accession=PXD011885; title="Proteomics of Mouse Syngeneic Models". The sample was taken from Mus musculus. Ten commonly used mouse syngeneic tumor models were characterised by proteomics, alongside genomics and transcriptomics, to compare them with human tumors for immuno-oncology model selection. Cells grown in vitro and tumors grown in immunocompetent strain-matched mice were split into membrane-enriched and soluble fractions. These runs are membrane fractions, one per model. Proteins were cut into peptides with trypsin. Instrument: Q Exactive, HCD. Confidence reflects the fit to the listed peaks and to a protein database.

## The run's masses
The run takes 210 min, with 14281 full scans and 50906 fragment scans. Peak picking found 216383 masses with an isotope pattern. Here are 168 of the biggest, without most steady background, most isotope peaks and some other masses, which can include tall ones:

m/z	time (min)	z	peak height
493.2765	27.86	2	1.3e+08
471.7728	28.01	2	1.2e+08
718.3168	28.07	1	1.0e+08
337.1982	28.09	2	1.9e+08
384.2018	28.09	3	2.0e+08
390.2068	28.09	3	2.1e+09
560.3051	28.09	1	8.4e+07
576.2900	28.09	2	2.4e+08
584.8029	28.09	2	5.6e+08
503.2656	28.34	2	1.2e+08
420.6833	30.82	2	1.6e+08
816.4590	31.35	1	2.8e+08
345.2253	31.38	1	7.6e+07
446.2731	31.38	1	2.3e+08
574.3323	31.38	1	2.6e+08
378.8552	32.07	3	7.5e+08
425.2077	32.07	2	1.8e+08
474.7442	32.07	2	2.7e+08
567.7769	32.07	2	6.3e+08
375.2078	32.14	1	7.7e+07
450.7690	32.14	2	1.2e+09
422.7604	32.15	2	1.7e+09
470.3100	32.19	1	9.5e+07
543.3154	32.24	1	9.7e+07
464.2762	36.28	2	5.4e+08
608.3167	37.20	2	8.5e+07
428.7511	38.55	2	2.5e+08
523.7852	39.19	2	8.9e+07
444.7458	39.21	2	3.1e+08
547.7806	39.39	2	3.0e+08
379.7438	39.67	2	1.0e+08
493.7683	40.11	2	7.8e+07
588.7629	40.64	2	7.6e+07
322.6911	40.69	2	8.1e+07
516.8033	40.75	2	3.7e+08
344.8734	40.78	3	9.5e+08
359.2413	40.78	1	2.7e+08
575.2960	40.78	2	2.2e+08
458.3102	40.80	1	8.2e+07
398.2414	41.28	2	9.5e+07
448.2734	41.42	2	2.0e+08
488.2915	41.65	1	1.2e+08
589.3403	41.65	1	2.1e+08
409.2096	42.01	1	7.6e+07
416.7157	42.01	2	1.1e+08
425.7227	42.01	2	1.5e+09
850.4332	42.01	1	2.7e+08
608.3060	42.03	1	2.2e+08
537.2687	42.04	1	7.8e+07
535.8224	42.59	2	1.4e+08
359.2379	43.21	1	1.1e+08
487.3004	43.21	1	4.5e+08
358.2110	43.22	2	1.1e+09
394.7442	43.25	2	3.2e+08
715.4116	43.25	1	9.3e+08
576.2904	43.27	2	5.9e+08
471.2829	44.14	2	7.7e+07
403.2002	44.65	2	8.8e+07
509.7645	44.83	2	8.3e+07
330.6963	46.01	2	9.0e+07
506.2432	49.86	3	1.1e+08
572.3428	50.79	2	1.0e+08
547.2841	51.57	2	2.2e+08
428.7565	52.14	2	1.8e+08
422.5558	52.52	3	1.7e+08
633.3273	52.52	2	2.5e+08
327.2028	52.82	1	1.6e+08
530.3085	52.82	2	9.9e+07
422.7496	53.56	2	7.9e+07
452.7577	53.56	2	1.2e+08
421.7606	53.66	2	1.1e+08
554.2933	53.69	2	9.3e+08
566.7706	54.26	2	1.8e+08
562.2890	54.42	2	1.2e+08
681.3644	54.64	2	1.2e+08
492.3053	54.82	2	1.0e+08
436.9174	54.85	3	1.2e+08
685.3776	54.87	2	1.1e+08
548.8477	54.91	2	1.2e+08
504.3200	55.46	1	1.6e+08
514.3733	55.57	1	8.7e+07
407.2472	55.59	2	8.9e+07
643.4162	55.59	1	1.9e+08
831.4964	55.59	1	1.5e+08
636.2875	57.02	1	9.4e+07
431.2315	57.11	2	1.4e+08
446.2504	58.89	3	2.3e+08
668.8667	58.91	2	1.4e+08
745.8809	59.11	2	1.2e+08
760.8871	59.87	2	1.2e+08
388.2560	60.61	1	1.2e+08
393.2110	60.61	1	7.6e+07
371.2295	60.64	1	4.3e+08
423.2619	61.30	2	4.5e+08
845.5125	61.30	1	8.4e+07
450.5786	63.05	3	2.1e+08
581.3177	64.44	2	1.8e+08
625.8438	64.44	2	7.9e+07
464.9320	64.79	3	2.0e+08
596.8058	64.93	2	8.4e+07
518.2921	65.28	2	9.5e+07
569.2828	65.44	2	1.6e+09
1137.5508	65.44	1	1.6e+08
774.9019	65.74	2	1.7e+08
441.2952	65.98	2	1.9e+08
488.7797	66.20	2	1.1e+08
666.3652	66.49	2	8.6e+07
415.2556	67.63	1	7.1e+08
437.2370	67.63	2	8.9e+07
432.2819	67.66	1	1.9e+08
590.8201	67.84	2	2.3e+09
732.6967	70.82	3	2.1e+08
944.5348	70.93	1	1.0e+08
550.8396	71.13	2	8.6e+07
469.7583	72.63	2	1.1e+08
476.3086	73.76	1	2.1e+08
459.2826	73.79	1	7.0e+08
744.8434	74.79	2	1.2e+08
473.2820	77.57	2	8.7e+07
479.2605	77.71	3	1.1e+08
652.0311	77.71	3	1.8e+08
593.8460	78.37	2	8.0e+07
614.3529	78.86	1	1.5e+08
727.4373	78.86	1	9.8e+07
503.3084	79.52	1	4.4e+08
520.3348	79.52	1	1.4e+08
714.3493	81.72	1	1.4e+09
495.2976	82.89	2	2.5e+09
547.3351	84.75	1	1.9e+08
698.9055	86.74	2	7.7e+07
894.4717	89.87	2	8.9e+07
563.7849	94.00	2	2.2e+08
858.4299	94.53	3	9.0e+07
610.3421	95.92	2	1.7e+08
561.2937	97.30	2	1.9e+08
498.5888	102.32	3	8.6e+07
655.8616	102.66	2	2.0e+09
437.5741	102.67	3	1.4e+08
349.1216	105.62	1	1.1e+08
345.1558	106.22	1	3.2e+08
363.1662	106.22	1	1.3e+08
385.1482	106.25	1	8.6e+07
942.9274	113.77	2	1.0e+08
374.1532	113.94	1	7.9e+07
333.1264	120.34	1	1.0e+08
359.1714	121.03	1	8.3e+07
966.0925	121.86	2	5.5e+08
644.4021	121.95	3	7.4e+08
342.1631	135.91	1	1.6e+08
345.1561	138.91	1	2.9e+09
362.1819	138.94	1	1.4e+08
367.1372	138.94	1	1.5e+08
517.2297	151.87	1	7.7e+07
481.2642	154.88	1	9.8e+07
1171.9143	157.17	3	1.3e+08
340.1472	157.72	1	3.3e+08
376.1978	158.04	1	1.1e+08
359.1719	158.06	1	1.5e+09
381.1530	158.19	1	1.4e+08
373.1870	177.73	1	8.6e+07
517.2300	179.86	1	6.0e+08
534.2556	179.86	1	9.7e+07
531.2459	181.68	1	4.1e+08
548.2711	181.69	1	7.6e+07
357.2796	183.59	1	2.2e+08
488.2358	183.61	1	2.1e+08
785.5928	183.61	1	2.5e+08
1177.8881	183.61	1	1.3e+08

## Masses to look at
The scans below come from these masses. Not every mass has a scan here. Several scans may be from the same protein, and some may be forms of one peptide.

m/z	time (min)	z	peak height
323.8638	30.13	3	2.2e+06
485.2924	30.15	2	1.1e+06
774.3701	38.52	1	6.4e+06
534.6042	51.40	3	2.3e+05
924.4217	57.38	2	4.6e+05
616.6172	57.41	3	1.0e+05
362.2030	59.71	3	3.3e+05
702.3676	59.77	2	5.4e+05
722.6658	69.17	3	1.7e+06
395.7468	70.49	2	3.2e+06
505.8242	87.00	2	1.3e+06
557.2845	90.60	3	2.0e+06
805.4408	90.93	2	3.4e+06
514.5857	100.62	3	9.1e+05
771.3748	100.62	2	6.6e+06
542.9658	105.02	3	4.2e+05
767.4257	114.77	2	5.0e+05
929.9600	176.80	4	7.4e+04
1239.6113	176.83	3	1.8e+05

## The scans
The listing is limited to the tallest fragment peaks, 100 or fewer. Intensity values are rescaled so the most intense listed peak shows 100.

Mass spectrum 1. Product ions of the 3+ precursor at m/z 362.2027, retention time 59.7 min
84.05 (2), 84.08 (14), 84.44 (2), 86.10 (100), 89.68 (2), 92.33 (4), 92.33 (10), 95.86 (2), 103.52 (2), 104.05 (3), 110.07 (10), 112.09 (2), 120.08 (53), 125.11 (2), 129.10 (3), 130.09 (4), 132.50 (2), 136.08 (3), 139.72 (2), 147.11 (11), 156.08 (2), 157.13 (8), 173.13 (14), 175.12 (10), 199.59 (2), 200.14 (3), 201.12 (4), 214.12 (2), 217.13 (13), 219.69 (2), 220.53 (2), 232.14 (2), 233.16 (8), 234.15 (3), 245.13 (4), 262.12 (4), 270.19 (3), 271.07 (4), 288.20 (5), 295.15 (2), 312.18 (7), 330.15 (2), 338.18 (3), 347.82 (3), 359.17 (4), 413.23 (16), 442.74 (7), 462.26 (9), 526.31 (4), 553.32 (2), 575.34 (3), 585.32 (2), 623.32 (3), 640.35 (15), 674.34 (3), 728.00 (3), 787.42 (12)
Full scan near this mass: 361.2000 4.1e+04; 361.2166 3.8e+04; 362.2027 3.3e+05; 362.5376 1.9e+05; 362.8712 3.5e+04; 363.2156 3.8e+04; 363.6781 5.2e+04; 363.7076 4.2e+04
Leading candidate: LSPFNITHR
Confidence: 99%
Protein: Phosphatidylinositol 3,4,5-trisphosphate 5-phosphatase 1 (Inpp5d, Q9ES52)
Annotated peaks: Imm-L/I = 86.10 | Imm-H = 110.07 | Imm-R-NH3 = 112.09 | Imm-F = 120.08 | a2 = 173.13 | y1 = 175.12 | b2 = 201.12 | internal PF-CO = 217.13 | internal PF = 245.13 | internal FN = 262.12 | y2-NH3 = 295.15 | y2 = 312.18 | internal PFN = 359.17 | y3 = 413.23 | y7++ = 442.74 | y4 = 526.31 | y5-NH3 = 623.32 | y5 = 640.35 | y6 = 787.42

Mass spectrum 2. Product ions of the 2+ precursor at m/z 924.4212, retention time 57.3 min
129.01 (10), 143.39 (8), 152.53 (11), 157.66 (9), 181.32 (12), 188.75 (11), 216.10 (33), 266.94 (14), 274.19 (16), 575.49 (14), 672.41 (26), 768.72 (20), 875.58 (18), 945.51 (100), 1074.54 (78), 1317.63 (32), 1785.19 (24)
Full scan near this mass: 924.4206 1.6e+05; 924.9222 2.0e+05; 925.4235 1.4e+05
Leading candidate: SQEGENEEGSEGELVVR
Confidence: 90%
Protein: Phosphatidylinositol 3,4,5-trisphosphate 5-phosphatase 1 (Inpp5d, Q9ES52)
Annotated peaks: b2 = 216.10 | y2 = 274.19 | y6 = 672.41 | y9 = 945.51 | y10 = 1074.54 | y12 = 1317.63

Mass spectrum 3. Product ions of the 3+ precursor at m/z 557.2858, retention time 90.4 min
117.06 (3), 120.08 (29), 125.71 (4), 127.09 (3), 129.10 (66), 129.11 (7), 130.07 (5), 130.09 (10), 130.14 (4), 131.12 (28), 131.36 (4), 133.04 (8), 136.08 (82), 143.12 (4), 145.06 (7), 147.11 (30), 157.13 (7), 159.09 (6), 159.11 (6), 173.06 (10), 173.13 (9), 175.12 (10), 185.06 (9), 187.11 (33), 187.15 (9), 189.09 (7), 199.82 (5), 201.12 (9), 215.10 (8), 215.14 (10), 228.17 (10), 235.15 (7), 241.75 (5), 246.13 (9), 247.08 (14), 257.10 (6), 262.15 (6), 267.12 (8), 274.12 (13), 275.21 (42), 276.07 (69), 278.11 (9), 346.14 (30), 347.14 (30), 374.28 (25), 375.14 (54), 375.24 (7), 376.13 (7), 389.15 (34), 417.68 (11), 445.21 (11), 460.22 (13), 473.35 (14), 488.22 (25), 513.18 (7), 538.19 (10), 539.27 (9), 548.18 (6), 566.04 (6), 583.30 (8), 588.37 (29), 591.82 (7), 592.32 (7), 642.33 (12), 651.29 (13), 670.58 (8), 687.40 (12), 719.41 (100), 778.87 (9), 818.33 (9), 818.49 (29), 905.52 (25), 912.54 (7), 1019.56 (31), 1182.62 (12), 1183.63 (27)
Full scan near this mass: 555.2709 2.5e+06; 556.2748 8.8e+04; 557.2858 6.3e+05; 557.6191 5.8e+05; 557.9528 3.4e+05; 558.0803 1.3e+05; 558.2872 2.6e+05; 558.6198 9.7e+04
Leading candidate: IC[+57.0215]DVYNSVMDVVKK
Confidence: 99%
Protein: FACT complex subunit SPT16 (Supt16h, Q920B9)
Annotated peaks: y1-H2O = 129.10 | y1-NH3 = 130.09 | Imm-C(cam) = 133.04 | Imm-Y = 136.08 | y1 = 147.11 | internal SV-CO = 159.11 | internal SV = 187.11 | internal DV = 215.10 | internal VK = 228.17 | a2 = 246.13 | internal MD = 247.08 | b2 = 274.12 | y2 = 275.21 | internal C[+57.0215]D = 276.07 | internal YN = 278.11 | internal VMD = 346.14 | y3 = 374.28 | internal C[+57.0215]DV = 375.14 | b3 = 389.15 | internal VMDV = 445.21 | a4 = 460.22 | y4 = 473.35 | b4 = 488.22 | y10-NH3++ = 583.30 | y5 = 588.37 | y10++ = 591.82 | b5 = 651.29 | y6 = 719.41 | y13++ = 778.87 | y7 = 818.49 | y8 = 905.52 | y9 = 1019.56 | y10 = 1182.62

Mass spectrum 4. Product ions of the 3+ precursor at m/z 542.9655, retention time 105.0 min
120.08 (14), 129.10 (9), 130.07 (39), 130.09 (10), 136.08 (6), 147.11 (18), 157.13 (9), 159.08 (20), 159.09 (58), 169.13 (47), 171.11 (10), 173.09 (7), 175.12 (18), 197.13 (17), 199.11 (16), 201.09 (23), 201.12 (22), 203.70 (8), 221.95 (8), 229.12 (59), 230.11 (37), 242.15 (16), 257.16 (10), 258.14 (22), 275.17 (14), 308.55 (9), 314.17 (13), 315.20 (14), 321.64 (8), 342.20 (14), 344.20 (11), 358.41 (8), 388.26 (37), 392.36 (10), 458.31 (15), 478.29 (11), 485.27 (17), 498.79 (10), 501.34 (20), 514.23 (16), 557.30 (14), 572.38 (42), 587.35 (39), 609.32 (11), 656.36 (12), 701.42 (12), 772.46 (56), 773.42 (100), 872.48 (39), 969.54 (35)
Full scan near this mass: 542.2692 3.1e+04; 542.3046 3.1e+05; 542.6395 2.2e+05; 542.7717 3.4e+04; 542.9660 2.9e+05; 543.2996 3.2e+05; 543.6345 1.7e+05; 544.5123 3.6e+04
Leading candidate: VELPTWEAEAIIQK
Confidence: 99%
Protein: Phosphatidylinositol 3,4,5-trisphosphate 5-phosphatase 1 (Inpp5d, Q9ES52)
Annotated peaks: y1-H2O = 129.10 | y1-NH3 = 130.09 | y1 = 147.11 | Imm-W = 159.09 | a2 = 201.12 | b2 = 229.12 | y2-H2O = 257.16 | y2-NH3 = 258.14 | y2 = 275.17 | internal EAI = 314.17 | b3 = 342.20 | y3 = 388.26 | y4 = 501.34 | internal PTWE = 514.23 | y5 = 572.38 | y6 = 701.42 | y7 = 772.46
Further peaks fit a co-eluting peptide: TGAIVDVPVGEELLGR [z=3] - b2 = 159.08 | y1 = 175.12 | b3 = 230.11 | y4 = 458.31 | b6 = 557.30 | y5 = 587.35 | y7 = 773.42 | y9 = 969.54

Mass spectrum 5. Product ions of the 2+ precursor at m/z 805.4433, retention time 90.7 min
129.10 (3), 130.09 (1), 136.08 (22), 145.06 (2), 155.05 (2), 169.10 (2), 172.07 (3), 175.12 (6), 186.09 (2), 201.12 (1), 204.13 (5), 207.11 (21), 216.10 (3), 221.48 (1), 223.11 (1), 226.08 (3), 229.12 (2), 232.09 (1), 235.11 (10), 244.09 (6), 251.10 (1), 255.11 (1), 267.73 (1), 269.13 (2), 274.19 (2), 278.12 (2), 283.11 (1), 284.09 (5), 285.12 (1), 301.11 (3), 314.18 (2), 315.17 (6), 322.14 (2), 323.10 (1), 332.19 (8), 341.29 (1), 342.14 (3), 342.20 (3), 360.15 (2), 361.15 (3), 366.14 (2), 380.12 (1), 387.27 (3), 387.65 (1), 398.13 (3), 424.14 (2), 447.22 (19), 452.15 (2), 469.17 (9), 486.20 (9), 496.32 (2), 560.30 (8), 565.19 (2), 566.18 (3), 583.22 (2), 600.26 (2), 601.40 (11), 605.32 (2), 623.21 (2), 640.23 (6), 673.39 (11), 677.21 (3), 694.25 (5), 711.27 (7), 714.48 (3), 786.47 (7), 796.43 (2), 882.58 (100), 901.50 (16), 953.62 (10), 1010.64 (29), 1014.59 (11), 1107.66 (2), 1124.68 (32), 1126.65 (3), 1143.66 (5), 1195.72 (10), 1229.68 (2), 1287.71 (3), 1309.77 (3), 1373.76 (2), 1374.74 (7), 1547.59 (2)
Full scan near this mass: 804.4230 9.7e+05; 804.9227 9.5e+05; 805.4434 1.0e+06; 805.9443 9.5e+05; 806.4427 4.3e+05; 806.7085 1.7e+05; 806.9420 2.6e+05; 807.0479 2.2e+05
Leading candidate: GNENANGAPAITLLVR
Confidence: 99%
Protein: FACT complex subunit SPT16 (Supt16h, Q920B9)
Annotated peaks: b2-NH3 = 155.05 | internal AP = 169.10 | b2 = 172.07 | y1 = 175.12 | internal NE-CO = 216.10 | internal NE-H2O = 226.08 | internal NE = 244.09 | y2 = 274.19 | b3-H2O = 283.11 | b3-NH3 = 284.09 | b3 = 301.11 | y3 = 387.27 | b4-NH3 = 398.13 | b5-NH3 = 469.17 | b5 = 486.20 | internal PAITL = 496.32 | y5 = 601.40 | b7-NH3 = 640.23 | b8-NH3 = 711.27 | y6 = 714.48 | precursor-H2O++ = 796.43 | y8 = 882.58 | y9 = 953.62 | y10 = 1010.64 | y11-NH3 = 1107.66 | y11 = 1124.68 | y12 = 1195.72 | y13 = 1309.77
Further peaks fit a co-eluting peptide: AYSGSQIDILIDQGK [z=2] - y2 = 204.13 | b2 = 235.11 | b3 = 322.14 | y3 = 332.19 | y4 = 447.22 | y5 = 560.30 | y6 = 673.39 | y7 = 786.47 | y8 = 901.50 | y11 = 1229.68

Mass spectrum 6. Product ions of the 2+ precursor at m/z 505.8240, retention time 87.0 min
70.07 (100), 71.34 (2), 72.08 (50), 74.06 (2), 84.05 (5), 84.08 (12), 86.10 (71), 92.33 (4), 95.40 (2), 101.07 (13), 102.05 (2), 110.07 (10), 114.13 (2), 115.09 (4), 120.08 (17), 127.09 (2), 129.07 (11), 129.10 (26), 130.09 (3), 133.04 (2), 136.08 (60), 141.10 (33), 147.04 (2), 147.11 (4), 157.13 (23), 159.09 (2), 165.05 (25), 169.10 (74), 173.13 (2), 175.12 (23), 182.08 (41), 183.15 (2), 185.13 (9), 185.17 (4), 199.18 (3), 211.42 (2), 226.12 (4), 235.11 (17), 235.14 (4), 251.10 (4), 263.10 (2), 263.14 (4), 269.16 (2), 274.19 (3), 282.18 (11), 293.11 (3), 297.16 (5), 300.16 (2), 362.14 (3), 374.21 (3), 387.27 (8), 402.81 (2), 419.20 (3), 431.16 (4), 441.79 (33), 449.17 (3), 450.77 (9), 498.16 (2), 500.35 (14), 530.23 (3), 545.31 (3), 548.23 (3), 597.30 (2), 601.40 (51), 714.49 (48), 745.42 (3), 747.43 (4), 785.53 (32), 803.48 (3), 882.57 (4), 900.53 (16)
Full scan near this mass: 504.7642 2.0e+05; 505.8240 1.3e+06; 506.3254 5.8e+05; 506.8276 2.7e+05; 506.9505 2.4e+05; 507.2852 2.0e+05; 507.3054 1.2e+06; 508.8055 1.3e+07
Compared with scan 5, the neutral mass is about 599.24 Da lighter. Shared peaks include scan 5's y1, y2, y3, y5, y6 and y8.
Leading candidate: GAPAITLLVR
Confidence: 99%
Protein: FACT complex subunit SPT16 (Supt16h, Q920B9)
Annotated peaks: Imm-P = 70.07 | Imm-V = 72.08 | Imm-T = 74.06 | Imm-L/I = 86.10 | a2 = 101.07 | b2 = 129.07 | internal AP-CO = 141.10 | internal AI-CO = 157.13 | internal AP = 169.10 | y1 = 175.12 | internal AI = 185.13 | b3 = 226.12 | a4 = 269.16 | y2 = 274.19 | internal PAI = 282.18 | b4 = 297.16 | y3 = 387.27 | y8++ = 441.79 | y4 = 500.35 | y5 = 601.40 | y6 = 714.49 | y7 = 785.53 | y8 = 882.57

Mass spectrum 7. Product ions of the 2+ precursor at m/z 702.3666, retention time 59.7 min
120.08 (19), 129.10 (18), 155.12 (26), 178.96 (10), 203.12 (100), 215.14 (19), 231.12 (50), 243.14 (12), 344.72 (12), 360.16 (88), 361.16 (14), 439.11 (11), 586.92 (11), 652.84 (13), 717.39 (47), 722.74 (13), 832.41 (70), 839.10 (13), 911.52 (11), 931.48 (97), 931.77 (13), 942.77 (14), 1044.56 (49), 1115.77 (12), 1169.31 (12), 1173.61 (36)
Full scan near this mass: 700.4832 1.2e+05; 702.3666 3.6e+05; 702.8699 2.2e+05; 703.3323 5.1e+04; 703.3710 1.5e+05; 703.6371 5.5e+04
Leading candidate: VMEIVDADEKVR
Confidence: 99%
Protein: FACT complex subunit SPT16 (Supt16h, Q920B9)
Annotated peaks: a2 = 203.12 | b2 = 231.12 | b3 = 360.16 | y11++ = 652.84 | y6 = 717.39 | y7 = 832.41 | y8 = 931.48 | y9 = 1044.56 | y10 = 1173.61

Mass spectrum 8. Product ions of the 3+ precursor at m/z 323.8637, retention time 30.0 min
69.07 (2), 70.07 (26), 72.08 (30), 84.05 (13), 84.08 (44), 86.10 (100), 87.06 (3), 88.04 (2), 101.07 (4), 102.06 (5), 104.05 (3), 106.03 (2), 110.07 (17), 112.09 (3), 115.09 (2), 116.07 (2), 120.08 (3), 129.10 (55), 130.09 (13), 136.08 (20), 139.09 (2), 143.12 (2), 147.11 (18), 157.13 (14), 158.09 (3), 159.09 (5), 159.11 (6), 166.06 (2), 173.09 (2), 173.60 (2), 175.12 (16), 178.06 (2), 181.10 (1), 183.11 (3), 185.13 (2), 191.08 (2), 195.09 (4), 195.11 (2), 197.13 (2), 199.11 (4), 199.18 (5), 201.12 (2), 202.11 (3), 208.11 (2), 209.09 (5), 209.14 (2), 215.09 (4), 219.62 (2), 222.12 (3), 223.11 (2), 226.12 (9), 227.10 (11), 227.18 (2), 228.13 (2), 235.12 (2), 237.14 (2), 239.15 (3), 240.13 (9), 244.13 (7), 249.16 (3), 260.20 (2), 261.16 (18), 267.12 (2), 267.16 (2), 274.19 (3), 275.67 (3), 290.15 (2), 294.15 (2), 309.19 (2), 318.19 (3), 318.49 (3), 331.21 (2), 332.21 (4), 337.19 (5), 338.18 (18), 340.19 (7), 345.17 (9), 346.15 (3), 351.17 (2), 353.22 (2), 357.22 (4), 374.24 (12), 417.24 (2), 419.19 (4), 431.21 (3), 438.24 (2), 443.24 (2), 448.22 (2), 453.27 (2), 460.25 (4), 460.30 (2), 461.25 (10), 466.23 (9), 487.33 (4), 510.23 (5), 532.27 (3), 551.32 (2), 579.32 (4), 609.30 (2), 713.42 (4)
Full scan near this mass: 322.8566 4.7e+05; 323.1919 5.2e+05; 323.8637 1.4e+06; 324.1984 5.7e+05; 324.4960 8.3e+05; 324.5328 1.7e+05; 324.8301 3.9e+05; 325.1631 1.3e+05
Leading candidate: QKPELLNK
Confidence: 99%
Protein: FACT complex subunit SPT16 (Supt16h, Q920B9)
Annotated peaks: Imm-P = 70.07 | Imm-E-H2O = 84.05 | Imm-K-NH3 = 84.08 | Imm-L/I = 86.10 | Imm-N = 87.06 | a1 = 101.07 | Imm-E = 102.06 | b2-H2O++ = 120.08 | y1-H2O = 129.10 | y1-NH3 = 130.09 | y1 = 147.11 | b2-H2O = 239.15 | b2-NH3 = 240.13 | y2-NH3 = 244.13 | y2 = 261.16 | precursor-NH3+++ = 318.19 | b3-NH3 = 337.19 | internal PEL = 340.19 | y6++ = 357.22 | y3 = 374.24 | internal PELL = 453.27 | b4-NH3 = 466.23 | y4 = 487.33 | b5-NH3 = 579.32 | y6 = 713.42

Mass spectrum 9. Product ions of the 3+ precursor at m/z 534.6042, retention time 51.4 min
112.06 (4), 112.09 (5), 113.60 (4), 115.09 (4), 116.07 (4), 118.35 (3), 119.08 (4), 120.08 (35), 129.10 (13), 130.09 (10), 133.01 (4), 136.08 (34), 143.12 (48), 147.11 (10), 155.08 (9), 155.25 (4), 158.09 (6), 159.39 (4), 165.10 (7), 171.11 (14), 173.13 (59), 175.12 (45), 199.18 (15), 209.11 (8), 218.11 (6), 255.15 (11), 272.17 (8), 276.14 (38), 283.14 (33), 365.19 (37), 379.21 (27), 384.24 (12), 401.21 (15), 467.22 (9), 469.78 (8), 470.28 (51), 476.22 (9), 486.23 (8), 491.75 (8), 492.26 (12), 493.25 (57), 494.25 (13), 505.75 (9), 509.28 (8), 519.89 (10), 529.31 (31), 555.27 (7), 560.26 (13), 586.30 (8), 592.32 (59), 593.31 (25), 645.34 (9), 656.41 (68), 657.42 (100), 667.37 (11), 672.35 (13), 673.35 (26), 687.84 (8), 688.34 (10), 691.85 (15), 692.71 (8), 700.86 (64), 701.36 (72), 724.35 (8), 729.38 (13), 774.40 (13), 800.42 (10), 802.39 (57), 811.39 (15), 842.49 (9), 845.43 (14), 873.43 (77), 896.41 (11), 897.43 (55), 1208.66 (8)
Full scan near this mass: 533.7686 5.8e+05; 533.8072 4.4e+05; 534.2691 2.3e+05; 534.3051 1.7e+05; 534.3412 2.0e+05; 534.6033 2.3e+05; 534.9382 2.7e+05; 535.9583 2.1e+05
Leading candidate: RMQGSLEAHVNGFR
Confidence: 99%
Protein: FACT complex subunit SPT16 (Supt16h, Q920B9)
Annotated peaks: Imm-R-NH3 = 112.09 | Imm-F = 120.08 | y1-NH3 = 158.09 | y1 = 175.12 | y6++ = 365.19 | y3 = 379.21 | y4-NH3 = 476.22 | y4 = 493.25 | b9++ = 505.75 | b5 = 560.26 | y5 = 592.32 | b6 = 673.35 | y6 = 729.38 | a7 = 774.40 | y7 = 800.42 | b7 = 802.39 | a8 = 845.43 | b8 = 873.43

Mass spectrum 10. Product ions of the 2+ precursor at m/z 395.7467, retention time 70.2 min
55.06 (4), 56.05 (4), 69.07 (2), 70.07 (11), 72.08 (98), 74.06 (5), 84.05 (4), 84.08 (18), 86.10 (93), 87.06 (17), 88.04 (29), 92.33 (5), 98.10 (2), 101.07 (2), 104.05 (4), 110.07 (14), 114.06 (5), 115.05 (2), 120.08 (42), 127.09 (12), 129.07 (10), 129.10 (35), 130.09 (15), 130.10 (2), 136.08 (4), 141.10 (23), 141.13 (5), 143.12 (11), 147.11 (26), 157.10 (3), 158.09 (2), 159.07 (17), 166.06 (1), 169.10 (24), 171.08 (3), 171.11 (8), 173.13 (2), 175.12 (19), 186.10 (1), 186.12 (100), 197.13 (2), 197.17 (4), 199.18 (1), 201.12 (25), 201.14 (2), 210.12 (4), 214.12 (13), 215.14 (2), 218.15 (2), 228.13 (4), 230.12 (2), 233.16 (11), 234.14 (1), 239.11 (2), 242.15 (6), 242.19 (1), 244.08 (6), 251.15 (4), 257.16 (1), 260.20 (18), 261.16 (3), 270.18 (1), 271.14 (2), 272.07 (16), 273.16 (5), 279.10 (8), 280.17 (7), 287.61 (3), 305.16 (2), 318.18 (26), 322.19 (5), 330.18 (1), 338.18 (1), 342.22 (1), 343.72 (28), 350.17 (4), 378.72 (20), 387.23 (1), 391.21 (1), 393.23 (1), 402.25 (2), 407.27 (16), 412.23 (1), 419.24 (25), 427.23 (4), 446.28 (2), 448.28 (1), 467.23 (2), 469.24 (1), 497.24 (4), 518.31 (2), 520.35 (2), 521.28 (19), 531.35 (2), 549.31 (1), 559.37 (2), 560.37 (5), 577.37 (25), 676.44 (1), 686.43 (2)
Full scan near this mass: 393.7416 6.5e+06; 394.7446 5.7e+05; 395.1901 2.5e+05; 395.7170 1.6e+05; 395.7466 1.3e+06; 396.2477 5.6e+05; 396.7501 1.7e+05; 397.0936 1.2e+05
Leading candidate: NVGIFLK
Confidence: 99%
Protein: FACT complex subunit SPT16 (Supt16h, Q920B9)
Annotated peaks: Imm-V = 72.08 | Imm-K-NH3 = 84.08 | Imm-L/I = 86.10 | a1 = 87.06 | Imm-F = 120.08 | y1-H2O = 129.10 | y1-NH3 = 130.09 | internal GI-CO = 143.12 | y1 = 147.11 | internal VG = 157.10 | internal GI = 171.11 | a2 = 186.12 | b2 = 214.12 | internal IF-CO = 233.16 | y2-H2O = 242.19 | y2 = 260.20 | internal IF = 261.16 | internal VGI = 270.18 | b3 = 271.14 | internal GIF = 318.18 | precursor-NH3++ = 387.23 | y3 = 407.27 | y4 = 520.35 | y5 = 577.37 | y6 = 676.44

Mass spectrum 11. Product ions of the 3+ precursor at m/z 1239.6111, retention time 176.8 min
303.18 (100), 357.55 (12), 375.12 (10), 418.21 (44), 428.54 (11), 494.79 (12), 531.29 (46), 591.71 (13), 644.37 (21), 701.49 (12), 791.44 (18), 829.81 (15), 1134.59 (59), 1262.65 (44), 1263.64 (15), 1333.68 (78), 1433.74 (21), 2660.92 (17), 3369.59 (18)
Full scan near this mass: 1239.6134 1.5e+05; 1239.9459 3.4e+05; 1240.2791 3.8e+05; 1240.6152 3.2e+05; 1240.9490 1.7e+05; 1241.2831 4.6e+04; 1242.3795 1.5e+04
Leading candidate: DEDYNAAVVQYLLLAEQGYEVAQSNAAFILDQR
Confidence: 90%
Protein: Protein sel-1 homolog 1 (Sel1l, Q9Z2G6)
Annotated peaks: y2 = 303.18 | y3 = 418.21 | y4 = 531.29 | y5 = 644.37 | y6 = 791.44 | y10 = 1134.59 | y11 = 1262.65 | y12 = 1333.68

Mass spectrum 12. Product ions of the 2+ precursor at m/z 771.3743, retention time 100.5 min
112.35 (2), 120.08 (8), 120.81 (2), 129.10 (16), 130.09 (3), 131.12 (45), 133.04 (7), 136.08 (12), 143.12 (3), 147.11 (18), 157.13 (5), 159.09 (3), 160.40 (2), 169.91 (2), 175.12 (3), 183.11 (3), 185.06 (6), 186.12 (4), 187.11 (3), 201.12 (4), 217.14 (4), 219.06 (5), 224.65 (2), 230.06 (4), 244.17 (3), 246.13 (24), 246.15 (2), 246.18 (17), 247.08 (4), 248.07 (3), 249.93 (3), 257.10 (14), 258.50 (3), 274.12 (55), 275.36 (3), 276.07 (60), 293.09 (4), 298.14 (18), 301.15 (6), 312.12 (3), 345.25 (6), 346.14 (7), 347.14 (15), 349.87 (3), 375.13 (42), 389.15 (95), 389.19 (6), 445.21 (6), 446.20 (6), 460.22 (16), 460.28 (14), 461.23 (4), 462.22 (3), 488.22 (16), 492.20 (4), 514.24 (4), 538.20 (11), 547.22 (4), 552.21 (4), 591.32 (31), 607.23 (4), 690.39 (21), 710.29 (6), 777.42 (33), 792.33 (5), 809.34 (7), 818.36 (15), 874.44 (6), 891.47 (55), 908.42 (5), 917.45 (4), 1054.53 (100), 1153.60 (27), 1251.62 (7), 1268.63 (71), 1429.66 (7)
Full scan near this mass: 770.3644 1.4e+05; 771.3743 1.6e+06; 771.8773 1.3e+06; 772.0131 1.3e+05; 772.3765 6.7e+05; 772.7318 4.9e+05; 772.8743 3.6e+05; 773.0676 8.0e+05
Compared with scan 3, this peptide measures about 128.10 Da lighter. Recurring here: scan 3's b2, b3, b4 and y1. Moved by the same mass: that scan's y3 to 246.18 (y2 here), y4 to 345.25 (y3 here), y5 to 460.28 (y4 here), y6 to 591.32 (y5 here), y7 to 690.39 (y6 here).
Leading candidate: IC[+57.0215]DVYNSVMDVVK
Confidence: 99%
Protein: FACT complex subunit SPT16 (Supt16h, Q920B9)
Annotated peaks: y1-H2O = 129.10 | y1-NH3 = 130.09 | Imm-C(cam) = 133.04 | Imm-Y = 136.08 | y1 = 147.11 | internal SV = 187.11 | a2 = 246.13 | y2 = 246.18 | internal MD = 247.08 | internal C[+57.0215]D-CO = 248.07 | b2 = 274.12 | internal C[+57.0215]D = 276.07 | internal NSV = 301.15 | y3 = 345.25 | internal VMD = 346.14 | internal C[+57.0215]DV = 375.13 | b3 = 389.15 | internal VMDV = 445.21 | a4 = 460.22 | y4 = 460.28 | b4 = 488.22 | internal C[+57.0215]DVY = 538.20 | y5 = 591.32 | y6 = 690.39 | y7 = 777.42 | y8-NH3 = 874.44 | y8 = 891.47 | y9 = 1054.53 | y10 = 1153.60 | y11 = 1268.63

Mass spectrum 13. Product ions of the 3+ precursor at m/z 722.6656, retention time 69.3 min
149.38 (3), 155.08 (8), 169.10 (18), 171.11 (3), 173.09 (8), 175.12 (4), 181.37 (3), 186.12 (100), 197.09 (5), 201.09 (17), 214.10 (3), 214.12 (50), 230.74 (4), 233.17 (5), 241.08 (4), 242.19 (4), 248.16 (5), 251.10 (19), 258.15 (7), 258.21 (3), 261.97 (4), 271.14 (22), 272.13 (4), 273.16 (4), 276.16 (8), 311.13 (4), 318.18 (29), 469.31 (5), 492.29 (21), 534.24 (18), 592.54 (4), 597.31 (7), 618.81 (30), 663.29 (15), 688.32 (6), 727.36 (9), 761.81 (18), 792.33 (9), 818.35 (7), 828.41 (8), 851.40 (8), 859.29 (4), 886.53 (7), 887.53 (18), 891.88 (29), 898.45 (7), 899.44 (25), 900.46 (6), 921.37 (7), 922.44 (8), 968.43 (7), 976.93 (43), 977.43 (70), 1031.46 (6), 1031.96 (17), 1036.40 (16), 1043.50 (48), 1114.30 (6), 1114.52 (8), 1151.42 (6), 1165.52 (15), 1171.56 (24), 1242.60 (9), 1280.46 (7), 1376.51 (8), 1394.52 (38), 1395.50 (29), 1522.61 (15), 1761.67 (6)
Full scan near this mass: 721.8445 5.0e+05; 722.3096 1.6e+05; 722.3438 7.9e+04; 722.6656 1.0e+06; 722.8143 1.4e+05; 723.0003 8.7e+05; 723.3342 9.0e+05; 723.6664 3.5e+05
Against scan 10, this peptide measures about 1375.50 Da heavier. Shared peaks include scan 10's b2 and b3. Shifted by that mass: that scan's y1 to 1522.61 (y12 here).
Leading candidate: NVGIFLKNEDDEEEEEEK
Confidence: 99%
Protein: FACT complex subunit SPT16 (Supt16h, Q920B9)
Annotated peaks: internal GI = 171.11 | a2 = 186.12 | b2-NH3 = 197.09 | b2 = 214.12 | internal LK = 242.19 | y2-H2O = 258.15 | b3 = 271.14 | y2 = 276.16 | internal GIF = 318.18 | y4 = 534.24 | y5 = 663.29 | y12++ = 761.81 | y6 = 792.33 | y13++ = 818.35 | b8 = 886.53 | y14++ = 891.88 | y7 = 921.37 | y16-NH3++ = 968.43 | y16++ = 976.93 | y16++ isotope = 977.43 | y8 = 1036.40 | y9 = 1151.42 | y10 = 1280.46 | y11-H2O = 1376.51 | y11 = 1394.52 | y12 = 1522.61

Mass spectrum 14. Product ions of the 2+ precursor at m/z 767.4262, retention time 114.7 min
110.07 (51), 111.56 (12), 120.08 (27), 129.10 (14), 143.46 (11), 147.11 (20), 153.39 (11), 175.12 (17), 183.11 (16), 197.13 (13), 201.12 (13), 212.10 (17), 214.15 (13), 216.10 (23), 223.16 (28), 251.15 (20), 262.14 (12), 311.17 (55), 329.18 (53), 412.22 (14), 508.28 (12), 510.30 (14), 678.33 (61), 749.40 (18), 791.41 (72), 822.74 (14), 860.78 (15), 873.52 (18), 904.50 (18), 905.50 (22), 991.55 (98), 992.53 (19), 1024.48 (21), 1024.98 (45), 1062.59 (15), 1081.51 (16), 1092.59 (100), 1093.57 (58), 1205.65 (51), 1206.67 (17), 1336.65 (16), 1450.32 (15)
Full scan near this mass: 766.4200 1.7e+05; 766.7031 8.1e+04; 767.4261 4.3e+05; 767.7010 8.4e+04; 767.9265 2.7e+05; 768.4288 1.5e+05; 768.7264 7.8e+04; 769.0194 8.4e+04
Leading candidate: LSQLTSLLSSIEDK
Confidence: 99%
Protein: Phosphatidylinositol 3,4,5-trisphosphate 5-phosphatase 1 (Inpp5d, Q9ES52)
Annotated peaks: y1-H2O = 129.10 | y1 = 147.11 | b2-H2O = 183.11 | b2 = 201.12 | internal SQ = 216.10 | y2 = 262.14 | b3-H2O = 311.17 | b3 = 329.18 | y6 = 678.33 | y7 = 791.41 | y8 = 904.50 | y11 = 1205.65

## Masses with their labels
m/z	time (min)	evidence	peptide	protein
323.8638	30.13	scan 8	QKPELLNK	Supt16h
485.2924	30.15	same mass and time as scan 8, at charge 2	QKPELLNK	Supt16h
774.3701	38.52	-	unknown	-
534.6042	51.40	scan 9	RMQGSLEAHVNGFR	Supt16h
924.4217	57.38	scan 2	SQEGENEEGSEGELVVR	Inpp5d
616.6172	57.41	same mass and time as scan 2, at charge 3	SQEGENEEGSEGELVVR	Inpp5d
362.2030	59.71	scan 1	LSPFNITHR	Inpp5d
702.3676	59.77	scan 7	VMEIVDADEKVR	Supt16h
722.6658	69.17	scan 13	NVGIFLKNEDDEEEEEEK	Supt16h
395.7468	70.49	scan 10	NVGIFLK	Supt16h
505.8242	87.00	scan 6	GAPAITLLVR	Supt16h
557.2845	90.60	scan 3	IC[+57.0215]DVYNSVMDVVKK	Supt16h
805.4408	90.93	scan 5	GNENANGAPAITLLVR	Supt16h
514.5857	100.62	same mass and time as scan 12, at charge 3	IC[+57.0215]DVYNSVMDVVK	Supt16h
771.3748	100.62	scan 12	IC[+57.0215]DVYNSVMDVVK	Supt16h
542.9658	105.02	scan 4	VELPTWEAEAIIQK	Inpp5d
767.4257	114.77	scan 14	LSQLTSLLSSIEDK	Inpp5d
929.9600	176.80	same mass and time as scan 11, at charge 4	DEDYNAAVVQYLLLAEQGYEVAQSNAAFILDQR	Sel1l
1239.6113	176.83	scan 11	DEDYNAAVVQYLLLAEQGYEVAQSNAAFILDQR	Sel1l

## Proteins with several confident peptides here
- Scans 1, 2, 4 and 14: 4 peptides of Phosphatidylinositol 3,4,5-trisphosphate 5-phosphatase 1 (Inpp5d, Q9ES52). These scans cover residues 268-281, 573-581, 595-608 and 766-782 of its 1191 residues.
- Scans 3, 5, 6, 7, 8, 9, 10, 12 and 13: 9 peptides of FACT complex subunit SPT16 (Supt16h, Q920B9). These scans cover residues 93-108, 202-213, 322-343, 427-444 and 675-688 of its 1047 residues.